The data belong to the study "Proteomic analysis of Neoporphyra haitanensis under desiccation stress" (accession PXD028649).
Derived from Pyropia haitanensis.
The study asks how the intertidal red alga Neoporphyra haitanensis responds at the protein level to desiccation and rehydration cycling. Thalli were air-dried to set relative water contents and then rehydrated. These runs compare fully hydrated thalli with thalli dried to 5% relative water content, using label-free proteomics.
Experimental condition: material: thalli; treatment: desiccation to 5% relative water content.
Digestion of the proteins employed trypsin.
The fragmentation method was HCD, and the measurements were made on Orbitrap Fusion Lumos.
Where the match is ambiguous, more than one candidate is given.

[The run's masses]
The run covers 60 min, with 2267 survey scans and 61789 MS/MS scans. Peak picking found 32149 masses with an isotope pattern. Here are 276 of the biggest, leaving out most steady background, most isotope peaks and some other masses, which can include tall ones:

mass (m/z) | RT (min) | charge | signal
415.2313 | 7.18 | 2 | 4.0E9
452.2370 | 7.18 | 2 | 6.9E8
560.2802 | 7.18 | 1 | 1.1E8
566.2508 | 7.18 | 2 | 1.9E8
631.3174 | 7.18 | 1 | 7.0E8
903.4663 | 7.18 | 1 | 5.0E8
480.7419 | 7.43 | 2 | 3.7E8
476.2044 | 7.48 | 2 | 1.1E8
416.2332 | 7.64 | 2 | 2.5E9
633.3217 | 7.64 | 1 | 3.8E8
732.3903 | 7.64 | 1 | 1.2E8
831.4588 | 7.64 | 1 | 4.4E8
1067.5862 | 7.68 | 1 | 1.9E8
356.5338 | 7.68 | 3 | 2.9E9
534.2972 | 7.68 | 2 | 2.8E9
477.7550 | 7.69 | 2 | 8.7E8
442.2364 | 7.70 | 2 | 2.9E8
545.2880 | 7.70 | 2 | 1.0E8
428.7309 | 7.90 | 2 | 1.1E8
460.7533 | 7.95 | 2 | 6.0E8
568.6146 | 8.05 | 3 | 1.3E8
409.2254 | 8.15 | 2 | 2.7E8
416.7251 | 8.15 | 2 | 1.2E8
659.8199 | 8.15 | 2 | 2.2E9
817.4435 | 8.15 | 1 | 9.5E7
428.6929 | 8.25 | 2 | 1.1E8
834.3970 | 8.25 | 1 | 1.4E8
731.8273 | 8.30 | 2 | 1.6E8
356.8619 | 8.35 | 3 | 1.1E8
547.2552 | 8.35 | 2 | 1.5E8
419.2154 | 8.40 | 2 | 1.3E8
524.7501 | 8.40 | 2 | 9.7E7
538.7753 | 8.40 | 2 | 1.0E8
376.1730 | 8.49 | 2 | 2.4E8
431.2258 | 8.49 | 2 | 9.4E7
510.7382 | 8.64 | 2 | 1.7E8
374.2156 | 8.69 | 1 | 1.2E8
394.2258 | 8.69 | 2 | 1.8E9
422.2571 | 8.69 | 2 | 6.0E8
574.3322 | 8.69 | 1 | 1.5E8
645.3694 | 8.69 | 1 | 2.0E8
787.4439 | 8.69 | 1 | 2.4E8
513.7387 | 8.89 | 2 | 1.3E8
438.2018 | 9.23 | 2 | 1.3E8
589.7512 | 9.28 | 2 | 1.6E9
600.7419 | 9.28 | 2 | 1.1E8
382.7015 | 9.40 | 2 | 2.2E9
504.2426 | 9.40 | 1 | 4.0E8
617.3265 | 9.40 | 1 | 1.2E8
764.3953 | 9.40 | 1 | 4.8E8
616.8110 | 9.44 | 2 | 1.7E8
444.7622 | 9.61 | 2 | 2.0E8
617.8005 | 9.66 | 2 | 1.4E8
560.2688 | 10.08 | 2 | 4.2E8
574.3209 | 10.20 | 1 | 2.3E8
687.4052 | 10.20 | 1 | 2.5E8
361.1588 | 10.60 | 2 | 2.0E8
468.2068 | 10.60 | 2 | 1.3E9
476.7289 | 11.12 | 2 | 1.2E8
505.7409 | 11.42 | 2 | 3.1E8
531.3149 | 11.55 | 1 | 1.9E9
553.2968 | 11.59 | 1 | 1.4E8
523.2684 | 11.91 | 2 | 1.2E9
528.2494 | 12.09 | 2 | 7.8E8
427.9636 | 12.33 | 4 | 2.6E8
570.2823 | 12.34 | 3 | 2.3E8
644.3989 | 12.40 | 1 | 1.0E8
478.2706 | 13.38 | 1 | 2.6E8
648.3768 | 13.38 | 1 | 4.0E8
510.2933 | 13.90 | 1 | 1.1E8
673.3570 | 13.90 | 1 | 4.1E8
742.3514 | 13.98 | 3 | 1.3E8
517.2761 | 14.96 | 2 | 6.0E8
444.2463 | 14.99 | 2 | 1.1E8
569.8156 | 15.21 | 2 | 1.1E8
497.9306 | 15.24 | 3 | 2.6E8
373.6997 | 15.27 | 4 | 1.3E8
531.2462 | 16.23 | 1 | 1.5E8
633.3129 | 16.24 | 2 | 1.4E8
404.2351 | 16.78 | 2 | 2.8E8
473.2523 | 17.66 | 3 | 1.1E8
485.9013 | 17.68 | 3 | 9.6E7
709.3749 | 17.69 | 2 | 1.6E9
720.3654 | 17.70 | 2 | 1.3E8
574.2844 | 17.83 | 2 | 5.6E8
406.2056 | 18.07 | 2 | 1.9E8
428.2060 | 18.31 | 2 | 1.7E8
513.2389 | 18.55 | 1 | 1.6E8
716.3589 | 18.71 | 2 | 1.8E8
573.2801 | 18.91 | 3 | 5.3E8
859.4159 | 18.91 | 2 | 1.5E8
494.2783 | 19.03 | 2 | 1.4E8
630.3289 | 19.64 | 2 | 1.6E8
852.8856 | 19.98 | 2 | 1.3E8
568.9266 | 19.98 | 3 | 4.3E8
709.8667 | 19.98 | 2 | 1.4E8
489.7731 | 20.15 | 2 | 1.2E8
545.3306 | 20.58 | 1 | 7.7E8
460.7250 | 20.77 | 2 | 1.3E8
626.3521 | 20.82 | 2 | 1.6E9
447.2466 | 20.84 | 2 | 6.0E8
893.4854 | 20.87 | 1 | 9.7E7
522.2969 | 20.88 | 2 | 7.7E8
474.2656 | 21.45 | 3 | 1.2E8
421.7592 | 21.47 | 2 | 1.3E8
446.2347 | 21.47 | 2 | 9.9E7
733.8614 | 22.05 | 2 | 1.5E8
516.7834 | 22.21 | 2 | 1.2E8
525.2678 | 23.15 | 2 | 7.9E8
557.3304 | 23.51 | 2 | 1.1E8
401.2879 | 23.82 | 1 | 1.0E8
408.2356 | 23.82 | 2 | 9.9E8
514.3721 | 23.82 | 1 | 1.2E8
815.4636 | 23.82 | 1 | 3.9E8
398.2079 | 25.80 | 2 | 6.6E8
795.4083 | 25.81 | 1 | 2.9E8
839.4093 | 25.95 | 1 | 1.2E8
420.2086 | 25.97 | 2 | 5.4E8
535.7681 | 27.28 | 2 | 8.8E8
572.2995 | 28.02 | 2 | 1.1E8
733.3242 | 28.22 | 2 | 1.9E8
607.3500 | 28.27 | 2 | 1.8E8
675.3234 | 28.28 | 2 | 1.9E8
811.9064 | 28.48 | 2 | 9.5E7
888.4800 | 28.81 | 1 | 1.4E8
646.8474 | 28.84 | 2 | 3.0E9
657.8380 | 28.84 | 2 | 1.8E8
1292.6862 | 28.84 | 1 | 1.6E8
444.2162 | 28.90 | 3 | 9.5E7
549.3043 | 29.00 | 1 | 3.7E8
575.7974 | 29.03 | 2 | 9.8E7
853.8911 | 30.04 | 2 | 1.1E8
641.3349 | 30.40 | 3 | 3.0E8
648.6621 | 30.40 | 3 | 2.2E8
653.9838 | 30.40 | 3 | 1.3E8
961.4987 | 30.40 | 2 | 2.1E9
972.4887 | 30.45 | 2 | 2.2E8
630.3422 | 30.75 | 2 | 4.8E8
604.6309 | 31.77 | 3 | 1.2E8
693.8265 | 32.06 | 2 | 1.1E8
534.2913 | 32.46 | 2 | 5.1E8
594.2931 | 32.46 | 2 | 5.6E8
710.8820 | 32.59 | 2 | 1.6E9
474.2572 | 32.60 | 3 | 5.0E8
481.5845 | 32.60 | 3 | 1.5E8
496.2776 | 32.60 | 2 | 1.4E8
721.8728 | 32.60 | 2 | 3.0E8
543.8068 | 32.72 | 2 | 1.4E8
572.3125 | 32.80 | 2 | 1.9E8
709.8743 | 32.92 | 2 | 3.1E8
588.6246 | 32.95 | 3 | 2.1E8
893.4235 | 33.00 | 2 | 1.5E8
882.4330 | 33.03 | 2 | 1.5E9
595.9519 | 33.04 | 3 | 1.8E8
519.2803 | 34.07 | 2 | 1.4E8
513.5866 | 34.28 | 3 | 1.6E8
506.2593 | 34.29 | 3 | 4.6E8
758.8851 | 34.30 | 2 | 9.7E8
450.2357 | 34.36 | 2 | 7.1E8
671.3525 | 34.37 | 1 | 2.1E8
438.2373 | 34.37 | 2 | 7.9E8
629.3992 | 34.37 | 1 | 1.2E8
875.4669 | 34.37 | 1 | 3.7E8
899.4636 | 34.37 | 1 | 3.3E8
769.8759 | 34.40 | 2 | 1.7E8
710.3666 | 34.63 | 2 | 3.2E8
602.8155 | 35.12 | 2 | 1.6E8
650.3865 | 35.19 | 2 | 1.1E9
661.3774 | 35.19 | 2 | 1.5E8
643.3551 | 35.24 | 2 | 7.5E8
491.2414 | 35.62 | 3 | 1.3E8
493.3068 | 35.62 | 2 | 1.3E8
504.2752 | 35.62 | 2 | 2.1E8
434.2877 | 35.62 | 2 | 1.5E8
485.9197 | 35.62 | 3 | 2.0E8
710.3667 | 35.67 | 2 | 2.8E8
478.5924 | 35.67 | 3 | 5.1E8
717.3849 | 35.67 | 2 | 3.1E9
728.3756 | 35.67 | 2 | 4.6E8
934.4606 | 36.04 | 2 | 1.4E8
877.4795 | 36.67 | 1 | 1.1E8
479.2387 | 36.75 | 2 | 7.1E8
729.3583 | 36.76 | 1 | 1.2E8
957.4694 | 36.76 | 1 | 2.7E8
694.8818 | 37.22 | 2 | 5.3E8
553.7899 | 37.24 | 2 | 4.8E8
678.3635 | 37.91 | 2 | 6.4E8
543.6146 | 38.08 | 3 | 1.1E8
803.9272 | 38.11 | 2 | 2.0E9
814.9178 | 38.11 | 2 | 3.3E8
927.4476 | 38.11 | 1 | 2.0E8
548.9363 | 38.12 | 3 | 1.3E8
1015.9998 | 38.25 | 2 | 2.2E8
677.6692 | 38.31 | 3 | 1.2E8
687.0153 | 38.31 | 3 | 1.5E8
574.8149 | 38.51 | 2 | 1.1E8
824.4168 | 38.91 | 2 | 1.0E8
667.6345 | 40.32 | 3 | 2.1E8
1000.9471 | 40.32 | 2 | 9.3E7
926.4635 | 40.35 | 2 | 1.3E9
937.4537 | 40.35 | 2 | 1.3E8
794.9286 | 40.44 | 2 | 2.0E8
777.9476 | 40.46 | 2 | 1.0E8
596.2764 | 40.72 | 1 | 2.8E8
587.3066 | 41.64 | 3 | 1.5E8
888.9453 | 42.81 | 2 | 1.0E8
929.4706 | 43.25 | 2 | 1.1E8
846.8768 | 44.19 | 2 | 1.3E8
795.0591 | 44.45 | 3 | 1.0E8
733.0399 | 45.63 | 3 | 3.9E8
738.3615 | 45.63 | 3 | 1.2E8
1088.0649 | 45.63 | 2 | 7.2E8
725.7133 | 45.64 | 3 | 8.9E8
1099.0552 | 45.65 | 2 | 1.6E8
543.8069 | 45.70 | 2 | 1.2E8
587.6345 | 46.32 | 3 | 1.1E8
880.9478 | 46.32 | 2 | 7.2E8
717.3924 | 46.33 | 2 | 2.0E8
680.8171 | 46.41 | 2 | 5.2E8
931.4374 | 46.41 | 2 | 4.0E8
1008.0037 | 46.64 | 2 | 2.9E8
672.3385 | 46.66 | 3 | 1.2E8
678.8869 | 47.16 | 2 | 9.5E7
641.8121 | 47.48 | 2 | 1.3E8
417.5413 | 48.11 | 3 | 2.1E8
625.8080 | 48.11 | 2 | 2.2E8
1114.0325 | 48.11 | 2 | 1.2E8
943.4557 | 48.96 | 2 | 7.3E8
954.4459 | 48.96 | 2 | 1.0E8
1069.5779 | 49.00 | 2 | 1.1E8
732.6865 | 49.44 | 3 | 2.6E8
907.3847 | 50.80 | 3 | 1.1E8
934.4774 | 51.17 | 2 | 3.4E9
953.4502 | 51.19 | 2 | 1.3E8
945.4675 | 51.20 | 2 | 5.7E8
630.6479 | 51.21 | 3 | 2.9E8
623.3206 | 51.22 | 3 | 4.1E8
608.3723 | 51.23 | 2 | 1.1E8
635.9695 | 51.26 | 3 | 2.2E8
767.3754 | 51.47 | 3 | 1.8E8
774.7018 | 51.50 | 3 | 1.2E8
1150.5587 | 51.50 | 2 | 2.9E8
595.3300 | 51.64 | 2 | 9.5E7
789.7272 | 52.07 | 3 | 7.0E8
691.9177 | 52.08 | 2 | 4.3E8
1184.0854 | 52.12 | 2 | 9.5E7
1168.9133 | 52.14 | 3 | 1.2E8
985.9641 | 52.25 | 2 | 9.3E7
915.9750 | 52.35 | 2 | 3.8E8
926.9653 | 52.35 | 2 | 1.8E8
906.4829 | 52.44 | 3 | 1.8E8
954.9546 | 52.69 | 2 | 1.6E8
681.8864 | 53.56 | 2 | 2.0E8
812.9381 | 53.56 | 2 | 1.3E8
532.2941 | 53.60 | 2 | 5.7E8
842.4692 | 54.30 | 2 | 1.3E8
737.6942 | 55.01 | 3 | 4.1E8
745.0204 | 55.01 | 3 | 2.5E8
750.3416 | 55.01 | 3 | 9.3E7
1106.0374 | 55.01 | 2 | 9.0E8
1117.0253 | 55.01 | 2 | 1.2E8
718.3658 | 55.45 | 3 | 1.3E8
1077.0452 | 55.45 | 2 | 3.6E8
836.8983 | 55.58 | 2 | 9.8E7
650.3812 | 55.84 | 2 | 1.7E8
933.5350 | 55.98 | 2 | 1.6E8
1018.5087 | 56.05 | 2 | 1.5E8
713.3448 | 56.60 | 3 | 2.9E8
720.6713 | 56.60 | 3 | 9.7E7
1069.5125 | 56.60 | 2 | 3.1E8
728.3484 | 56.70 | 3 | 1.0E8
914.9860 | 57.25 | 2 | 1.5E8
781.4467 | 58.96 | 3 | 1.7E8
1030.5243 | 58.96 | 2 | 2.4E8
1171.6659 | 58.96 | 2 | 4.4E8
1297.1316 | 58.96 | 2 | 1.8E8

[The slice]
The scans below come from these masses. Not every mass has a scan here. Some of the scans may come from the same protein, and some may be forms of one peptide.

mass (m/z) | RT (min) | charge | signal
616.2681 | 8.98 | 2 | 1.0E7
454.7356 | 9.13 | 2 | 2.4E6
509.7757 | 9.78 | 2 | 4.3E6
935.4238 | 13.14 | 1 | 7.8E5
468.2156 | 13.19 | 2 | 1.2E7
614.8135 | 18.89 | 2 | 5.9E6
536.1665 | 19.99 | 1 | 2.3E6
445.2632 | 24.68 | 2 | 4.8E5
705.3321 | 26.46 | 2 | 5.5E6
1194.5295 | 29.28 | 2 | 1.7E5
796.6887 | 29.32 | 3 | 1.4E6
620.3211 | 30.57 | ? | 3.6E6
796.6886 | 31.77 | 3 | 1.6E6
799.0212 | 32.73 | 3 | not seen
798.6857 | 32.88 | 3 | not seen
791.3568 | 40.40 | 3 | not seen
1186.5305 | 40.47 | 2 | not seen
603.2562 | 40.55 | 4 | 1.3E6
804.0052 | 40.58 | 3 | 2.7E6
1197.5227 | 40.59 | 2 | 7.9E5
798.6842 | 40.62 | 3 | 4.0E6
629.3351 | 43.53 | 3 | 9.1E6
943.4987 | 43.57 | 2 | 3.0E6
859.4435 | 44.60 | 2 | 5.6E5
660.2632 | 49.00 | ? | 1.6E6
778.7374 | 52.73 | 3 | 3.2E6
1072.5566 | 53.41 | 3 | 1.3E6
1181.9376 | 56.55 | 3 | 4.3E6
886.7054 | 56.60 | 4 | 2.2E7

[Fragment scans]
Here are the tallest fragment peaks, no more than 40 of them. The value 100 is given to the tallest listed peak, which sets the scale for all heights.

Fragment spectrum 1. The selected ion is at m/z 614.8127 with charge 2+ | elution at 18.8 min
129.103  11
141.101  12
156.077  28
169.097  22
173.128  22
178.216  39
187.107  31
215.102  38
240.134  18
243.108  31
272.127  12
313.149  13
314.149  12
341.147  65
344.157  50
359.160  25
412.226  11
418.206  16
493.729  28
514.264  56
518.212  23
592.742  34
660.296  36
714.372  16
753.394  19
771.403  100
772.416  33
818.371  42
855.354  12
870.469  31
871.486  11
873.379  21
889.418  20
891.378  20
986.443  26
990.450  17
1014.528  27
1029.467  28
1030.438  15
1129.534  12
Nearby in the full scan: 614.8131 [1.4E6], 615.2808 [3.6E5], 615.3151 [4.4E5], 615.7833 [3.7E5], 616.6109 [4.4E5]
Annotation: 156.077 -> y1 +H, 243.108 -> y2 +S, 344.157 -> y3 +T, 514.264 -> y5 +GI, 714.372 -> y7 +TV, 771.403 -> y8 +G, 870.469 -> y9 +V, 1014.528 -> y11 +GS, 1129.534 -> y12 +D, 215.102 -> b2 +VD, 272.127 -> b3 +G, 359.160 -> b4 +S, 753.394 -> y8-H2O, 341.147 -> b4-H2O, 187.107 -> a2
Possible peptides: {"VDGSVGTVGITSH": "firm"}
Source protein: Uncharacterized protein (I4F81_004963, A0ACC3BXF7, Pyropia yezoensis)

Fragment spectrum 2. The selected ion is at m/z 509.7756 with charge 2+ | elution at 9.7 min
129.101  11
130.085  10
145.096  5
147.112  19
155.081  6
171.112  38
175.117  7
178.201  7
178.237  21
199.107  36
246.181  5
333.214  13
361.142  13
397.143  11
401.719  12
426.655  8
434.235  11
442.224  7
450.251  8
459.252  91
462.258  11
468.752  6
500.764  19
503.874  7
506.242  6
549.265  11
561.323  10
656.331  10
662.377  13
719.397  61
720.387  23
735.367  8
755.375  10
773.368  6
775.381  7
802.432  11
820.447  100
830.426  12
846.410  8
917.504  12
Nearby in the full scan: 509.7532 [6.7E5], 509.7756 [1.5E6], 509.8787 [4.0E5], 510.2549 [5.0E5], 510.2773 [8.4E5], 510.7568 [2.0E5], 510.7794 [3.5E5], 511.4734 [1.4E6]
Annotation: 147.112 -> y1 +K, 246.181 -> y2 +V, 333.214 -> y3 +S, 462.258 -> y4 +E, 561.323 -> y5 +V, 662.377 -> y6 +T, 719.397 -> y7 +G, 820.447 -> y8 +T, 917.504 -> y9 +P, 459.252 -> y9++, 199.107 -> b2 +TP, 773.368 -> b8, 129.101 -> y1-H2O, 130.085 -> y1-NH3, 802.432 -> y8-H2O, 401.719 -> y8-H2O++, 450.251 -> y9-H2O++, 171.112 -> a2, 500.764 -> prec-H2O++
Possible peptides: {"TPTGTVESVK": "firm"}
Source protein: Uncharacterized protein (I4F81_004963, A0ACC3BXF7, Pyropia yezoensis)

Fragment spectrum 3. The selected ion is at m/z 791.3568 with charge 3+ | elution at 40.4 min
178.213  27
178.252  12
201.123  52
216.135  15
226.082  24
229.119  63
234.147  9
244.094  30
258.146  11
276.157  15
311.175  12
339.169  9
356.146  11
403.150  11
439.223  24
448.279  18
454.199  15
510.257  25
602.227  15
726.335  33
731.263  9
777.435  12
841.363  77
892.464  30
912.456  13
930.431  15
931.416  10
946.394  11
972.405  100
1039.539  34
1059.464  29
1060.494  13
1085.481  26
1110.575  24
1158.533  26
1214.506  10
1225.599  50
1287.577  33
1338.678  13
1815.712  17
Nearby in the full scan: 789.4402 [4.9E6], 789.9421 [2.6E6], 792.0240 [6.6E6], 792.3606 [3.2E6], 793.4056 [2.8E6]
Annotation: 276.157 -> y2 +EK, 439.223 -> y3 +Y, 510.257 -> y4 +A, 726.335 -> y6 +SE, 841.363 -> y7 +D, 972.405 -> y8 +M, 1085.481 -> y9 +L, 1214.506 -> y10 +E, 1815.712 -> y15, 229.119 -> b2 +VE, 912.456 -> b8, 1158.533 -> b10 +MD, 1287.577 -> b11 +E, 258.146 -> y2-H2O, 201.123 -> a2, 216.135 -> int. SK, 356.146 -> int. PEE, 403.150 -> int. DSEA
Possible peptides: {"VELSKPEEMDELMDSEAYEK": "firm"}
Source protein: Uncharacterized protein (I4F81_004963, A0ACC3BXF7, Pyropia yezoensis)

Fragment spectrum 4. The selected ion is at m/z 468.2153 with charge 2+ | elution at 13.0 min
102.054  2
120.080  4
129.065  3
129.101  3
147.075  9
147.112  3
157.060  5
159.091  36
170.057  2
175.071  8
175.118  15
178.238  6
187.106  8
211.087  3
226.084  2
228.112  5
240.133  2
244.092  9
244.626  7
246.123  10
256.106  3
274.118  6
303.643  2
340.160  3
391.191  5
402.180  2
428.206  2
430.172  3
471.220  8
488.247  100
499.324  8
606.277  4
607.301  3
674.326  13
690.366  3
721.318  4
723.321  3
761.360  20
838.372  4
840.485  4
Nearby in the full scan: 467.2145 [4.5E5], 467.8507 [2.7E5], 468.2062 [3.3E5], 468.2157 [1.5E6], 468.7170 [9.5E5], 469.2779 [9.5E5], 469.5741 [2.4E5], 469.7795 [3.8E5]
Annotation: 175.118 -> y1 +R, 391.191 -> y3 +TD, 488.247 -> y4 +P, 244.626 -> y4++, 674.326 -> y5 +W, 761.360 -> y6 +S, 175.071 -> b2 +SS, 471.220 -> y4-NH3, 157.060 -> b2-H2O, 244.092 -> b3-H2O, 430.172 -> b4-H2O, 147.075 -> a2, 246.123 -> int. SW-CO, 256.106 -> int. SW-H2O, 274.118 -> int. SW, 159.091 -> imm. W
Possible peptides: {"SSSWPTDR": "firm"}
Source protein: Uncharacterized protein (I4F81_004963, A0ACC3BXF7, Pyropia yezoensis)

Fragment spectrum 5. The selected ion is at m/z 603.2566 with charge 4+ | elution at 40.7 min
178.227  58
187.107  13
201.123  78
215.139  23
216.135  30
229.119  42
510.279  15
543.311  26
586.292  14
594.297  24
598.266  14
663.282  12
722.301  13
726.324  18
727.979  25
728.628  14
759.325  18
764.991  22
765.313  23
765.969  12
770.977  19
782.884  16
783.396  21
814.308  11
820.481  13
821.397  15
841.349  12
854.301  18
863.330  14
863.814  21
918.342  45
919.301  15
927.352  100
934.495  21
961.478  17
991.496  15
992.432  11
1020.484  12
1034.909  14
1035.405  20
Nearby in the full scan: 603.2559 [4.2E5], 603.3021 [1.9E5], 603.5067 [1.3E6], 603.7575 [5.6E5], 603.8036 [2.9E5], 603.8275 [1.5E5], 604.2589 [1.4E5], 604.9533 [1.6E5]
Annotation: 726.324 -> y6, 841.349 -> y7 +D, 814.308 -> y13++, 927.352 -> y15++ +PE, 1034.909 -> y17++ +SK, 727.979 -> y18+++ +L, 770.977 -> y19+++ +E, 229.119 -> b2 +VE, 918.342 -> y15-H2O++, 201.123 -> a2, 1035.405 -> y17++ isotope
Possible peptides: {"VELSKPEEMDELMDSEAYEK with a calcium ion in place of two protons (+37.947 Da) (unlocalised)": "tentative"}
Source protein: Uncharacterized protein (I4F81_004963, A0ACC3BXF7, Pyropia yezoensis), if the peptide is right

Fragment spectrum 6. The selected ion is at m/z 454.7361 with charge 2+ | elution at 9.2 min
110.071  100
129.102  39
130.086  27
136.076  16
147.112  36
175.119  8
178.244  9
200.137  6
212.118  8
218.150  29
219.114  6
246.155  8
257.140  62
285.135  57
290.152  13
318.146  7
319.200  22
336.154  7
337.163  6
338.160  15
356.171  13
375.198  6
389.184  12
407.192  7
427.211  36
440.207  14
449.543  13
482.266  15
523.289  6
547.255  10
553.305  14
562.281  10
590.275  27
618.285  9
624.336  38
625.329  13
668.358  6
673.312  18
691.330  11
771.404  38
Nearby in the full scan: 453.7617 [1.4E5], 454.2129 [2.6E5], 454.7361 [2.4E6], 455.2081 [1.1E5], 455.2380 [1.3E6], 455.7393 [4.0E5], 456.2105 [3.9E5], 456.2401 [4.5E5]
Annotation: 147.112 -> y1 +K, 218.150 -> y2 +A, 319.200 -> y3 +T, 482.266 -> y4 +Y, 553.305 -> y5 +A, 624.336 -> y6 +A, 771.404 -> y7 +F, 285.135 -> b2 +HF, 356.171 -> b3 +A, 427.211 -> b4 +A, 590.275 -> b5 +Y, 691.330 -> b6 +T, 129.102 -> y1-H2O, 130.086 -> y1-NH3, 338.160 -> b3-H2O, 673.312 -> b6-H2O, 337.163 -> b6-H2O++, 257.140 -> a2, 562.281 -> a5, 219.114 -> int. FA, 290.152 -> int. FAA, 318.146 -> int. AYT-H2O, 336.154 -> int. AYT, 407.192 -> int. AAYT, 110.071 -> imm. H, 136.076 -> imm. Y
Possible peptides: {"HFAAYTAK": "firm"}
Source protein: Uncharacterized protein (I4F81_006275, A0ACC3C1T1, Pyropia yezoensis)

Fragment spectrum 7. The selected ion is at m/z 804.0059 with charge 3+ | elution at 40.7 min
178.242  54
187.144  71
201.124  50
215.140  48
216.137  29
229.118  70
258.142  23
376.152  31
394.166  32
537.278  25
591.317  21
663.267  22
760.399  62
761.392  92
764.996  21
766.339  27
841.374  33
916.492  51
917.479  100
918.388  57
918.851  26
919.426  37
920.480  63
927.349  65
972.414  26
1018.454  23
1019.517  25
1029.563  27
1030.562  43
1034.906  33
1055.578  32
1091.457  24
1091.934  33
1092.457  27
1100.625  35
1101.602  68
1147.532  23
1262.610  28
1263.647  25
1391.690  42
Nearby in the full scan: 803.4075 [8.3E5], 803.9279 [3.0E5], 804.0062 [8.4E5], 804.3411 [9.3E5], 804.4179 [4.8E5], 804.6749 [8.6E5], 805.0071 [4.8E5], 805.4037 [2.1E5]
Annotation: 841.374 -> y7, 972.414 -> y8 +M, 927.349 -> y15++, 1034.906 -> y17++ +SK, 1091.457 -> y18++ +L, 229.118 -> b2 +VE, 663.267 -> b11++, 258.142 -> y2-H2O, 918.851 -> y15-NH3++, 201.124 -> a2
Possible peptides: {"VELSKPEEMDELMDSEAYEK with a calcium ion in place of two protons (+37.947 Da); the site is not settled": "tentative"}
Source protein: Uncharacterized protein (I4F81_004963, A0ACC3BXF7, Pyropia yezoensis), if the peptide is right

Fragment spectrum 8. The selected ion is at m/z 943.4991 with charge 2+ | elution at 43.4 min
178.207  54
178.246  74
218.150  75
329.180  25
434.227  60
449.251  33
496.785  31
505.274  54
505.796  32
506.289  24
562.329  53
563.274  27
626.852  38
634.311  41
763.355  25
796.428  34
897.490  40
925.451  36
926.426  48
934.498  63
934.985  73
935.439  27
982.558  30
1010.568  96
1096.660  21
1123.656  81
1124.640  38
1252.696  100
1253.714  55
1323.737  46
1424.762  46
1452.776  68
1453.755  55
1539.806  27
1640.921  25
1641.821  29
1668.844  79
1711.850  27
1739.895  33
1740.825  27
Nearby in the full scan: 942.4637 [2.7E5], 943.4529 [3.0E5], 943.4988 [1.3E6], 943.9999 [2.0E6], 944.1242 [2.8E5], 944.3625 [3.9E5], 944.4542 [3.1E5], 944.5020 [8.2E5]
Annotation: 218.150 -> y2 +AK, 434.227 -> y4 +SE, 563.274 -> y5 +E, 634.311 -> y6 +A, 763.355 -> y7 +E, 796.428 -> b7, 897.490 -> b8 +T, 449.251 -> b8++, 1010.568 -> b9 +L, 505.796 -> b9++, 1123.656 -> b10 +L, 562.329 -> b10++, 1252.696 -> b11 +E, 626.852 -> b11++, 1323.737 -> b12 +A, 1452.776 -> b13 +E, 1539.806 -> b14 +S, 1668.844 -> b15 +E, 1739.895 -> b16 +A, 329.180 -> y3-H2O, 496.785 -> b9-H2O++, 934.498 -> prec-H2O++, 934.985 -> prec-NH3++
Possible peptides: {"RPAETIQTLLEAESEAK": "firm"}
Source protein: Uncharacterized protein (I4F81_001501, A0ACC3BLW1, Pyropia yezoensis)

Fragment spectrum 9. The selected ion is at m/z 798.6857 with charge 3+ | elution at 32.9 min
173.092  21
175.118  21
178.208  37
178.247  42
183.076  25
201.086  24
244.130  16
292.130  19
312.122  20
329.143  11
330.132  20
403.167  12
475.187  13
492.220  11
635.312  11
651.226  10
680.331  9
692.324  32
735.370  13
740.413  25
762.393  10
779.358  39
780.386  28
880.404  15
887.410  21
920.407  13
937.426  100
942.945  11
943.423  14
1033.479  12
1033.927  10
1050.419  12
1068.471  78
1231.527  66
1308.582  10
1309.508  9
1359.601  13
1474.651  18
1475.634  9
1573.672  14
Annotation: 175.118 -> y1 +R, 635.312 -> y5, 692.324 -> y6 +G, 779.358 -> y7 +S, 880.404 -> y8 +T, 937.426 -> y9 +G, 1068.471 -> y10 +M, 1231.527 -> y11 +Y, 1359.601 -> y12 +K, 1474.651 -> y13 +D, 887.410 -> y16++ +AEV, 201.086 -> b2 +EA, 330.132 -> b3 +E, 920.407 -> b8, 183.076 -> b2-H2O, 312.122 -> b3-H2O, 475.187 -> b4-H2O, 1308.582 -> b11-H2O, 173.092 -> a2, 244.130 -> int. DK, 292.130 -> int. YQ
Possible peptides: {"EAEYQAEVDKYMGTSGTETER": "firm"}
Source protein: Uncharacterized protein (I4F81_001501, A0ACC3BLW1, Pyropia yezoensis)

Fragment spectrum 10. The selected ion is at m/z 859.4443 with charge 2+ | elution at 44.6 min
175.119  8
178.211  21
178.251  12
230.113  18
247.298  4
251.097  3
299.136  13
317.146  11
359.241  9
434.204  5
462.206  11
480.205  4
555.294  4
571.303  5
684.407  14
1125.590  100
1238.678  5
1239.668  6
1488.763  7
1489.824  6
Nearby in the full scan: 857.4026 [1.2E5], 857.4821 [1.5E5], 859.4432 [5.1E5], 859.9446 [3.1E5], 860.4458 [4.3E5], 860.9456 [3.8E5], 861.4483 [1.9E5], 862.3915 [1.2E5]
Annotation: 175.119 -> y1 +R, 359.241 -> y3 +AL, 684.407 -> y6 +IPD, 1125.590 -> y11, 1238.678 -> y12 +I, 1488.763 -> y14 +SY, 230.113 -> b2 +TQ, 317.146 -> b3 +S, 480.205 -> b4 +Y, 299.136 -> b3-H2O, 462.206 -> b4-H2O
Possible peptides: {"TQSYIPASADIPDALR": "good"}
Source protein: Uncharacterized protein (I4F81_011547, A0ACC3CG51, Pyropia yezoensis)

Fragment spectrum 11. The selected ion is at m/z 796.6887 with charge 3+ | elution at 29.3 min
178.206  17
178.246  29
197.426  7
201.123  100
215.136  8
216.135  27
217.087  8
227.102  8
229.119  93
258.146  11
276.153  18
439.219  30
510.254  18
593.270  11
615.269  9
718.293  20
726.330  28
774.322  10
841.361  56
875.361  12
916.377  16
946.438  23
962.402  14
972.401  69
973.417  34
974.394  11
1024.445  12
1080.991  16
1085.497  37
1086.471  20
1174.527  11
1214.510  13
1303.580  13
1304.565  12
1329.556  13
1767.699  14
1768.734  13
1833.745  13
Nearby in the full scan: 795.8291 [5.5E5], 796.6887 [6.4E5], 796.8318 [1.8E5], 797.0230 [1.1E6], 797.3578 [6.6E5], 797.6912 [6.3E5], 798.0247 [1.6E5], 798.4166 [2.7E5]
Against scan 3, this peptide measures about 16.00 Da heavier. Recurring here: scan 3's y2, y3, y4, y6, y7, y8, y9 and y10. Moved by the same mass: scan 3's b10 to 1174.527, b11 to 1303.580.
Annotation: 276.153 -> y2 +EK, 439.219 -> y3 +Y, 510.254 -> y4 +A, 726.330 -> y6 +SE, 841.361 -> y7 +D, 972.401 -> y8 +M, 1085.497 -> y9 +L, 1214.510 -> y10 +E, 1329.556 -> y11 +D, 916.377 -> y15++, 229.119 -> b2 +VE, 1174.527 -> b10, 1303.580 -> b11 +E, 258.146 -> y2-H2O, 201.123 -> a2, 216.135 -> int. SK, 227.102 -> int. PE
Possible peptides: {"VELSKPEEM[+15.9949]DELMDSEAYEK": "firm"}
Source protein: Uncharacterized protein (I4F81_004963, A0ACC3BXF7, Pyropia yezoensis)

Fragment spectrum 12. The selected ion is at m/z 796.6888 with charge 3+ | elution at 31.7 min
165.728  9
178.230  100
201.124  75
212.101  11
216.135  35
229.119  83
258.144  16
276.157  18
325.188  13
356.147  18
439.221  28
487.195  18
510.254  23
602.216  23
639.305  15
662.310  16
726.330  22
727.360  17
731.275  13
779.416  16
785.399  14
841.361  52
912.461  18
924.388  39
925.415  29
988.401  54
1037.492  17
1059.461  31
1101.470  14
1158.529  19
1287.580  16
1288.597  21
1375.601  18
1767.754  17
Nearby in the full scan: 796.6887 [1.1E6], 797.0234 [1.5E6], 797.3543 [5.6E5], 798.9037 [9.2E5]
The same precursor as scan 11, but 2 min later. A modification may sit on another residue here, which would move the fragments between the two sites. Shared peaks include that scan's b2, y2, y3, y4, y6 and y7.
Annotation: 276.157 -> y2 +EK, 439.221 -> y3 +Y, 510.254 -> y4 +A, 639.305 -> y5 +E, 726.330 -> y6 +S, 841.361 -> y7 +D, 988.401 -> y8 +M[+15.9949], 1101.470 -> y9 +L, 229.119 -> b2 +VE, 912.461 -> b8, 1158.529 -> b10 +MD, 1287.580 -> b11 +E, 258.144 -> y2-H2O, 201.124 -> a2, 216.135 -> int. SK, 356.147 -> int. PEE, 602.216 -> int. PEEMD
Possible peptides: {"VELSKPEEMDELM[+15.9949]DSEAYEK": "firm"}
Source protein: Uncharacterized protein (I4F81_004963, A0ACC3BXF7, Pyropia yezoensis)

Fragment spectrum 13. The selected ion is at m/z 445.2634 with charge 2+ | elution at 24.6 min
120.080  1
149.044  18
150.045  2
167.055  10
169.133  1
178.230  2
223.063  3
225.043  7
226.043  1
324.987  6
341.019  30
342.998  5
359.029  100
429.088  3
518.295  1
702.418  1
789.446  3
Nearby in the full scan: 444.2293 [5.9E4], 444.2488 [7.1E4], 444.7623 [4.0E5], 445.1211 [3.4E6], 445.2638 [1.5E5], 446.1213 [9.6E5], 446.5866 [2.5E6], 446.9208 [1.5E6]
Annotation: 518.295 -> y4, 702.418 -> y6 +AL, 789.446 -> y7 +S
Possible peptides: {"VSALTELR selected as M+1": "good"}
Source protein: Uncharacterized protein (I4F81_006663, A0ACC3C1Y4, Pyropia yezoensis)

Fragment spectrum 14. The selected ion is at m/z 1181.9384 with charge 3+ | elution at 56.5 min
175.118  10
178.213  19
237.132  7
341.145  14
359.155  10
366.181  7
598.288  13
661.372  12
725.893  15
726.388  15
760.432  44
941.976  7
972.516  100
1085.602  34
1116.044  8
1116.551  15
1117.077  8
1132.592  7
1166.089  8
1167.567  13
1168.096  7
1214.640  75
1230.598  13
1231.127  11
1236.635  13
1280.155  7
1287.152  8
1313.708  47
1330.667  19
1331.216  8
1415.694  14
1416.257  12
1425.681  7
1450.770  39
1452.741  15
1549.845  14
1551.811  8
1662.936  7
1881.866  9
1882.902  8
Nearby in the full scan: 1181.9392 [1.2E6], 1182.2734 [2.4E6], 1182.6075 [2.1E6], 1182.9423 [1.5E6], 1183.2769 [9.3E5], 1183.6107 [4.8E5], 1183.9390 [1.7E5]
Annotation: 175.118 -> y1 +R, 661.372 -> y7, 760.432 -> y8 +V, 972.516 -> y10 +PD, 1085.602 -> y11 +L, 1214.640 -> y12 +E, 1313.708 -> y13 +V, 1450.770 -> y14 +H, 725.893 -> y14++, 1549.845 -> y15 +V, 1662.936 -> y16 +I, 359.155 -> b4, 1881.866 -> b20, 1116.044 -> b23++ +IVH, 341.145 -> b4-H2O, 598.288 -> b7-H2O, 366.181 -> int. HVE, 726.388 -> y14++ isotope, 1116.551 -> b23++ isotope
Possible peptides: {"VDGSVGTVGITSHAADELGDIVHVELPDVGASVTAR": "good"}
Source protein: Uncharacterized protein (I4F81_004963, A0ACC3BXF7, Pyropia yezoensis)

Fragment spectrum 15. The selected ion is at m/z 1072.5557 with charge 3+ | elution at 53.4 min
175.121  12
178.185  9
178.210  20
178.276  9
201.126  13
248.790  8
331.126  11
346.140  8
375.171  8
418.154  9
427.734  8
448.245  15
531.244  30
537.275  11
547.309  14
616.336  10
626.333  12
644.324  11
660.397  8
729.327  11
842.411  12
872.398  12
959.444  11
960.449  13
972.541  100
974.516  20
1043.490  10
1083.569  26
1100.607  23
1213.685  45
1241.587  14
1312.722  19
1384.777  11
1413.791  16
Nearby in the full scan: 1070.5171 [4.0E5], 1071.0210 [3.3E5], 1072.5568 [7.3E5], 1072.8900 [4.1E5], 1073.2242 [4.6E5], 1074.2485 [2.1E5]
Annotation: 448.245 -> y4, 547.309 -> y5 +V, 660.397 -> y6 +I, 972.541 -> y9 +PSQ, 1100.607 -> y10 +Q, 1213.685 -> y11 +I, 1312.722 -> y12 +V, 1413.791 -> y13 +T, 201.126 -> b2 +LS, 531.244 -> b5 +SQD, 644.324 -> b6 +I, 842.411 -> b8 +PT, 1083.569 -> y10-NH3, 616.336 -> a6, 331.126 -> int. SQD, 375.171 -> int. PYN
Possible peptides: {"LSSQDIPTPYNGSLEQATVIQPSQIVDSVK selected as M+1": "fair", "LSSQDIPTPYN[+0.9840]GSLEQATVIQPSQIVDSVK": "speculative"}
The extra dalton could be deamidation or an isotope peak.
Source protein: Pyruvate dehydrogenase E1 component subunit beta (pdhB, Q1XDM1, Pyropia yezoensis)

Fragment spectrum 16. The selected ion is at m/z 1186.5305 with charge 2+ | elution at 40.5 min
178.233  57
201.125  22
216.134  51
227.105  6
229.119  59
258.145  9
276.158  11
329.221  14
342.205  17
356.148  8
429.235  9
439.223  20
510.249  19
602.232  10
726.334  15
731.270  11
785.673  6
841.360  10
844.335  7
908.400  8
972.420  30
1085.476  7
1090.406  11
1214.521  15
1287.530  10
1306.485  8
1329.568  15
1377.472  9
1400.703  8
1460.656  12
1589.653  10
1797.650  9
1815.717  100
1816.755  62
Same neutral mass as scan 3, in a different charge state and at about the same time. Shared peaks include scan 3's y2, y3, y4, y6, y7, y9, y10 and y15.
Annotation: 276.158 -> y2 +EK, 439.223 -> y3 +Y, 510.249 -> y4 +A, 726.334 -> y6 +SE, 841.360 -> y7 +D, 1085.476 -> y9 +LM, 1214.521 -> y10 +E, 1329.568 -> y11 +D, 1589.653 -> y13 +EM, 1815.717 -> y15 +PE, 972.420 -> y16++ +K, 229.119 -> b2 +VE, 342.205 -> b3 +L, 429.235 -> b4 +S, 258.145 -> y2-H2O, 201.125 -> a2, 216.134 -> int. SK, 227.105 -> int. PE, 329.221 -> int. LSK, 356.148 -> int. PEE
Possible peptides: {"VELSKPEEMDELMDSEAYEK": "firm"}
Source protein: Uncharacterized protein (I4F81_004963, A0ACC3BXF7, Pyropia yezoensis)

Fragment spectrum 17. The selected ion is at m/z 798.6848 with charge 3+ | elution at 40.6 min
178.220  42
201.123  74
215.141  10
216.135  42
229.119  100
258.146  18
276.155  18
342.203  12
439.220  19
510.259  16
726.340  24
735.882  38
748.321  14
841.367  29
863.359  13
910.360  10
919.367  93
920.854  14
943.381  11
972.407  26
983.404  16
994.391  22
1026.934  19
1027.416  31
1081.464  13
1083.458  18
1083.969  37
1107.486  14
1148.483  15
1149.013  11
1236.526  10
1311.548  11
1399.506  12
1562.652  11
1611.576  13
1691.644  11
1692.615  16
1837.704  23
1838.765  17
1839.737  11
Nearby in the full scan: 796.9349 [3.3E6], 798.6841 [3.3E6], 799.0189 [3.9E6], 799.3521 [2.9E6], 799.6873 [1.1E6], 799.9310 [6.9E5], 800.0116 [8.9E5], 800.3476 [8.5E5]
Against scan 3, the neutral mass is about 21.98 Da heavier. Recurring here: scan 3's b2, y2, y3, y4, y6, y7 and y8. Shifted by that mass: scan 3's y15 to 1837.704.
Annotation: 276.155 -> y2 +EK, 439.220 -> y3 +Y, 510.259 -> y4 +A, 726.340 -> y6 +SE, 841.367 -> y7 +D, 972.407 -> y8 +M, 1236.526 -> y10 +E[+21.9819]L, 1837.704 -> y15, 919.367 -> y15++, 983.404 -> y16++ +K, 1026.934 -> y17++ +S, 1083.458 -> y18++ +L, 229.119 -> b2 +VE, 342.203 -> b3 +L, 258.146 -> y2-H2O, 910.360 -> y15-H2O++, 201.123 -> a2, 216.135 -> int. SK, 1083.969 -> y18++ isotope
Possible peptides: {"VELSKPEEMDELMDSEAYEK, carrying a sodium ion in place of a proton (+21.982 Da) at an undetermined site": "good"}
Source protein: Uncharacterized protein (I4F81_004963, A0ACC3BXF7, Pyropia yezoensis)

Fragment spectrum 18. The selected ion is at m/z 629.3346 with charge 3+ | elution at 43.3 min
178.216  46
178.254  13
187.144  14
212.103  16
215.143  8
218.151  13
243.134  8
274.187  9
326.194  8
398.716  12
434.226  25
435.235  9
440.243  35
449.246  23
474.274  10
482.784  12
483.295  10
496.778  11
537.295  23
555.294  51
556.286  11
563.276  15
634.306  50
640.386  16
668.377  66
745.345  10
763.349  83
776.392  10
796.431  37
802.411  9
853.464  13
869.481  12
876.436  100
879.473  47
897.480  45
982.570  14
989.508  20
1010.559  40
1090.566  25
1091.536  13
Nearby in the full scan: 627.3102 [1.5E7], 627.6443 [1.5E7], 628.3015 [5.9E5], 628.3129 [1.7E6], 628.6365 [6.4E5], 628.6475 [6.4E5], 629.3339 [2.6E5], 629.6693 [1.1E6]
The same neutral mass as scan 8, in a different charge state and at about the same time. Shared peaks include scan 8's b8, b8++, b9, y2, y4, y5, y6 and y7.
Annotation: 218.151 -> y2 +AK, 434.226 -> y4 +SE, 563.276 -> y5 +E, 634.306 -> y6 +A, 763.349 -> y7 +E, 876.436 -> y8 +L, 989.508 -> y9 +L, 1090.566 -> y10 +T, 555.294 -> b5, 668.377 -> b6 +I, 796.431 -> b7 +Q, 398.716 -> b7++, 897.480 -> b8 +T, 449.246 -> b8++, 1010.559 -> b9 +L, 745.345 -> y7-H2O, 879.473 -> b8-H2O, 440.243 -> b8-H2O++, 496.778 -> b9-H2O++, 869.481 -> a8, 982.570 -> a9, 243.134 -> int. LE
Possible peptides: {"RPAETIQTLLEAESEAK": "firm"}
Source protein: Uncharacterized protein (I4F81_001501, A0ACC3BLW1, Pyropia yezoensis)

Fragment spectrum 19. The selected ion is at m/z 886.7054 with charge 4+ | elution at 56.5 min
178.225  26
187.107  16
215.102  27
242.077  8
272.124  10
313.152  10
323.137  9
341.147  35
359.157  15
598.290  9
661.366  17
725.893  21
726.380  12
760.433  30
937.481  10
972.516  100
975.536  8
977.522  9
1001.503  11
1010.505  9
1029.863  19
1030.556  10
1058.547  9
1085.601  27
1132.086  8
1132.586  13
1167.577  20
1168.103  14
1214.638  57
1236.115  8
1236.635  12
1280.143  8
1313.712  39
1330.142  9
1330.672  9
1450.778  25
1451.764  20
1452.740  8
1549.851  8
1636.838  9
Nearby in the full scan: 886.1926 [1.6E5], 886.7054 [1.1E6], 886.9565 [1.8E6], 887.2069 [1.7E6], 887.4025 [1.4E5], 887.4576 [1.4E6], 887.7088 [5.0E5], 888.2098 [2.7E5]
Same neutral mass as scan 14, in a different charge state and at about the same time. The peaks in common include that scan's y8, y10, y11, y12, y13, y14, y14++ and y15.
Annotation: 661.366 -> y7, 760.433 -> y8 +V, 972.516 -> y10 +PD, 1085.601 -> y11 +L, 1214.638 -> y12 +E, 1313.712 -> y13 +V, 1450.778 -> y14 +H, 725.893 -> y14++, 1549.851 -> y15 +V, 1132.086 -> y22++, 1236.115 -> y24++ +HA, 1636.838 -> y33++, 215.102 -> b2 +VD, 272.124 -> b3 +G, 359.157 -> b4 +S, 1030.556 -> y20-NH3++, 341.147 -> b4-H2O, 598.290 -> b7-H2O, 187.107 -> a2, 1132.586 -> y22++ isotope
Possible peptides: {"VDGSVGTVGITSHAADELGDIVHVELPDVGASVTAR": "good"}
Source protein: Uncharacterized protein (I4F81_004963, A0ACC3BXF7, Pyropia yezoensis)

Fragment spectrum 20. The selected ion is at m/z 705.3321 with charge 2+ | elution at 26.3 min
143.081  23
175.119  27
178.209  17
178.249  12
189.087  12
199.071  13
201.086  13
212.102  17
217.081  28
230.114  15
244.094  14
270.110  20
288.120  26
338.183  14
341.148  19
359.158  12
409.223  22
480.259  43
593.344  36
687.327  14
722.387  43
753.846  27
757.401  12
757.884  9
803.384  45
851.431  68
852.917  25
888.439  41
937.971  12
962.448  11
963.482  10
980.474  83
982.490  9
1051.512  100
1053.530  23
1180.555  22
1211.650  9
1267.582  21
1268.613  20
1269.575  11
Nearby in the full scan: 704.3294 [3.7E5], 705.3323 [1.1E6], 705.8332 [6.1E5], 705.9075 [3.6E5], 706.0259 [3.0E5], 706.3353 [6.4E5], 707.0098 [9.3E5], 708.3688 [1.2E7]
Annotation: 175.119 -> y1 +R, 338.183 -> y2 +Y, 409.223 -> y3 +A, 480.259 -> y4 +A, 593.344 -> y5 +I, 722.387 -> y6 +E, 851.431 -> y7 +E, 980.474 -> y8 +E, 1051.512 -> y9 +A, 1180.555 -> y10 +E, 1267.582 -> y11 +S, 143.081 -> b2 +AA, 230.114 -> b3 +S, 359.158 -> b4 +E, 212.102 -> b3-H2O, 341.148 -> b4-H2O, 189.087 -> int. SE-CO, 199.071 -> int. SE-H2O, 201.086 -> int. EA, 217.081 -> int. SE, 270.110 -> int. ASE-H2O, 288.120 -> int. ASE
Possible peptides: {"AASEAEEEIAAYR": "firm"}
Source protein: Uncharacterized protein (I4F81_001501, A0ACC3BLW1, Pyropia yezoensis)

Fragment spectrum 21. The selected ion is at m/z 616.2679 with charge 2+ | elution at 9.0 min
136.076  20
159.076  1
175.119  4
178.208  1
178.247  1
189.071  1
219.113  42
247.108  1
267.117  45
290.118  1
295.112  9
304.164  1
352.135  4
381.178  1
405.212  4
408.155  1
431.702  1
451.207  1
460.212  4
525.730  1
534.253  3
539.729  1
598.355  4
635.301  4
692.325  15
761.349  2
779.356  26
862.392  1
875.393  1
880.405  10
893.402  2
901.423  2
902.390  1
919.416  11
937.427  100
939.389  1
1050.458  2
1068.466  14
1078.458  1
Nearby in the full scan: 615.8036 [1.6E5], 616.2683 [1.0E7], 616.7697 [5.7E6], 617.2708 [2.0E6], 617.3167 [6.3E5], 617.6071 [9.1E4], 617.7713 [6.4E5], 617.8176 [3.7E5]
Against scan 9, the neutral mass is about 1162.51 Da lighter. Recurring here: scan 9's y1, y5, y6, y7, y8, y9 and y10.
Annotation: 175.119 -> y1 +R, 304.164 -> y2 +E, 405.212 -> y3 +T, 534.253 -> y4 +E, 635.301 -> y5 +T, 692.325 -> y6 +G, 779.356 -> y7 +S, 880.405 -> y8 +T, 937.427 -> y9 +G, 1068.466 -> y10 +M, 295.112 -> b2 +YM, 352.135 -> b3 +G, 761.349 -> y7-H2O, 381.178 -> y7-H2O++, 862.392 -> y8-H2O, 431.702 -> y8-H2O++, 919.416 -> y9-H2O, 460.212 -> y9-H2O++, 1050.458 -> y10-H2O, 525.730 -> y10-H2O++, 267.117 -> a2, 159.076 -> int. GT, 189.071 -> int. MG, 290.118 -> int. MGT, 136.076 -> imm. Y
Possible peptides: {"YMGTSGTETER": "firm"}
Source protein: Uncharacterized protein (I4F81_001501, A0ACC3BLW1, Pyropia yezoensis)

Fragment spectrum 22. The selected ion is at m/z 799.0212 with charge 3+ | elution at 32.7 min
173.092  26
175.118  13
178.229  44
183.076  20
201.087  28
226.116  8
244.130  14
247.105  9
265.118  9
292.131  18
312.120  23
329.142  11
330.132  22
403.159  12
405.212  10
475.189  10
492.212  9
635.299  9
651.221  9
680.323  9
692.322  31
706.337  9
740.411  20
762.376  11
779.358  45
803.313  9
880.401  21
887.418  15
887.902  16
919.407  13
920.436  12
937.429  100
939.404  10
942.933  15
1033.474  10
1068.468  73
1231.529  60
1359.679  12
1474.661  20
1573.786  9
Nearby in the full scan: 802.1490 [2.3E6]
Annotation: 175.118 -> y1 +R, 405.212 -> y3 +TE, 635.299 -> y5 +TE, 692.322 -> y6 +G, 779.358 -> y7 +S, 880.401 -> y8 +T, 937.429 -> y9 +G, 1068.468 -> y10 +M, 1231.529 -> y11 +Y, 680.323 -> y12++ +K, 1474.661 -> y13 +D, 887.418 -> y16++ +AEV, 201.087 -> b2 +EA, 330.132 -> b3 +E, 919.407 -> y9-H2O, 942.933 -> y17-NH3++, 183.076 -> b2-H2O, 312.120 -> b3-H2O, 475.189 -> b4-H2O, 803.313 -> b7-H2O, 173.092 -> a2, 244.130 -> int. DK, 292.131 -> int. YQ, 492.212 -> int. AEYQ
Possible peptides: {"EAEYQAEVDKYMGTSGTETER selected as M+1": "firm"}
Source protein: Uncharacterized protein (I4F81_001501, A0ACC3BLW1, Pyropia yezoensis)

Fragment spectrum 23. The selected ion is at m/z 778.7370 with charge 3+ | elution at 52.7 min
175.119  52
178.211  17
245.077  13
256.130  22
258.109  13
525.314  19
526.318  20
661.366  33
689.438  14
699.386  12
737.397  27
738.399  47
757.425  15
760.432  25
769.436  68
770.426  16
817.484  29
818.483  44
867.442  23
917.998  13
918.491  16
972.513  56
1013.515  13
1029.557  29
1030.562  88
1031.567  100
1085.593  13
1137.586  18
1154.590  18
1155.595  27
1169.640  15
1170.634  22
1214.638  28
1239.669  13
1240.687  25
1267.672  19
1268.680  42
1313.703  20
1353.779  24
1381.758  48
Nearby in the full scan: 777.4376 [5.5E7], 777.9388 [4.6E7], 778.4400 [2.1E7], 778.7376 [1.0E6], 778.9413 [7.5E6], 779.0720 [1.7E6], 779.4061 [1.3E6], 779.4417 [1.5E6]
Against scan 19, this peptide measures about 1209.60 Da lighter. Shared peaks include scan 19's y7, y8, y10, y11, y12 and y13.
Annotation: 175.119 -> y1 +R, 661.366 -> y7, 760.432 -> y8 +V, 972.513 -> y10 +PD, 1085.593 -> y11 +L, 1214.638 -> y12 +E, 1313.703 -> y13 +V, 917.998 -> y18++, 258.109 -> b3 +AAD, 918.491 -> y18++ isotope
Possible peptides: {"AADELGDIVHVELPDVGASVTAR": "good"}
Source protein: Uncharacterized protein (I4F81_004963, A0ACC3BXF7, Pyropia yezoensis)

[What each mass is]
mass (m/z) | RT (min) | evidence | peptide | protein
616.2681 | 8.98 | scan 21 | YMGTSGTETER | Uncharacterized protein (A0ACC3BLW1)
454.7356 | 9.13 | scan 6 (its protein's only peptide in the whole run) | HFAAYTAK | Uncharacterized protein (A0ACC3C1T1) (rests on one peptide)
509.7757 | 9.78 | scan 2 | TPTGTVESVK | Uncharacterized protein (A0ACC3BXF7)
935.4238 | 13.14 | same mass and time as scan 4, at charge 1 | SSSWPTDR | Uncharacterized protein (A0ACC3BXF7)
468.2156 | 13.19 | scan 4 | SSSWPTDR | Uncharacterized protein (A0ACC3BXF7)
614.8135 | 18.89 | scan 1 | VDGSVGTVGITSH | Uncharacterized protein (A0ACC3BXF7)
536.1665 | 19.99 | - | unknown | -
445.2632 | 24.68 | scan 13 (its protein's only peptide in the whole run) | VSALTELR selected as M+1 | Uncharacterized protein (A0ACC3C1Y4) (rests on one peptide)
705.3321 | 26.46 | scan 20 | AASEAEEEIAAYR | Uncharacterized protein (A0ACC3BLW1)
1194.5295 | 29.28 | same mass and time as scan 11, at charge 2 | VELSKPEEM[+15.9949]DELMDSEAYEK | Uncharacterized protein (A0ACC3BXF7)
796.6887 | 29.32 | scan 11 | VELSKPEEM[+15.9949]DELMDSEAYEK | Uncharacterized protein (A0ACC3BXF7)
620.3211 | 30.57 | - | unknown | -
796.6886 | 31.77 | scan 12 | VELSKPEEMDELM[+15.9949]DSEAYEK | Uncharacterized protein (A0ACC3BXF7)
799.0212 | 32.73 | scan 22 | EAEYQAEVDKYMGTSGTETER selected as M+1 | Uncharacterized protein (A0ACC3BLW1)
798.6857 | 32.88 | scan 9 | EAEYQAEVDKYMGTSGTETER | Uncharacterized protein (A0ACC3BLW1)
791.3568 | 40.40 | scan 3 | VELSKPEEMDELMDSEAYEK | Uncharacterized protein (A0ACC3BXF7)
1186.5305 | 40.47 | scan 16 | VELSKPEEMDELMDSEAYEK | Uncharacterized protein (A0ACC3BXF7)
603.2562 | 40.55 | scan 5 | VELSKPEEMDELMDSEAYEK with a calcium ion in place of two protons (+37.947 Da); the site is not settled (only a guess) | Uncharacterized protein (A0ACC3BXF7), if the peptide is right
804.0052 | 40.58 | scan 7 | VELSKPEEMDELMDSEAYEK + a calcium ion in place of two protons (+37.947 Da) (site open) (only a guess) | Uncharacterized protein (A0ACC3BXF7), if the peptide is right
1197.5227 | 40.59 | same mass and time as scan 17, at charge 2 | VELSKPEEMDELMDSEAYEK + a sodium ion in place of a proton (+21.982 Da) (site open) | Uncharacterized protein (A0ACC3BXF7)
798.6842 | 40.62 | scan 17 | VELSKPEEMDELMDSEAYEK plus a sodium ion in place of a proton (+21.982 Da), site not determined | Uncharacterized protein (A0ACC3BXF7)
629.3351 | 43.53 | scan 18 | RPAETIQTLLEAESEAK | Uncharacterized protein (A0ACC3BLW1)
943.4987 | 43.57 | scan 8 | RPAETIQTLLEAESEAK | Uncharacterized protein (A0ACC3BLW1)
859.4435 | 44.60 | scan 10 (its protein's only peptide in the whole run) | TQSYIPASADIPDALR | Uncharacterized protein (A0ACC3CG51) (rests on one peptide)
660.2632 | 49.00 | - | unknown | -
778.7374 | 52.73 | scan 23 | AADELGDIVHVELPDVGASVTAR | Uncharacterized protein (A0ACC3BXF7)
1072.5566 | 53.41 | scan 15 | LSSQDIPTPYNGSLEQATVIQPSQIVDSVK selected as M+1 (uncertain) | pdhB
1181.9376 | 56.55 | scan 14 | VDGSVGTVGITSHAADELGDIVHVELPDVGASVTAR | Uncharacterized protein (A0ACC3BXF7)
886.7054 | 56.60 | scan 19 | VDGSVGTVGITSHAADELGDIVHVELPDVGASVTAR | Uncharacterized protein (A0ACC3BXF7)

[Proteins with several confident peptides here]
- Scans 1, 2, 3, 4, 11, 12, 14, 16, 17, 19 and 23: 6 peptides of Uncharacterized protein (I4F81_004963, A0ACC3BXF7, Pyropia yezoensis). These scans cover residues 45-52, 63-108 and 148-167 of its 172 residues. Scans 5 and 7 may belong here too.
- Scans 8, 9, 18, 20, 21 and 22: 4 peptides of Uncharacterized protein (I4F81_001501, A0ACC3BLW1, Pyropia yezoensis). These scans cover residues 5-21, 38-50 and 54-74 of its 118 residues.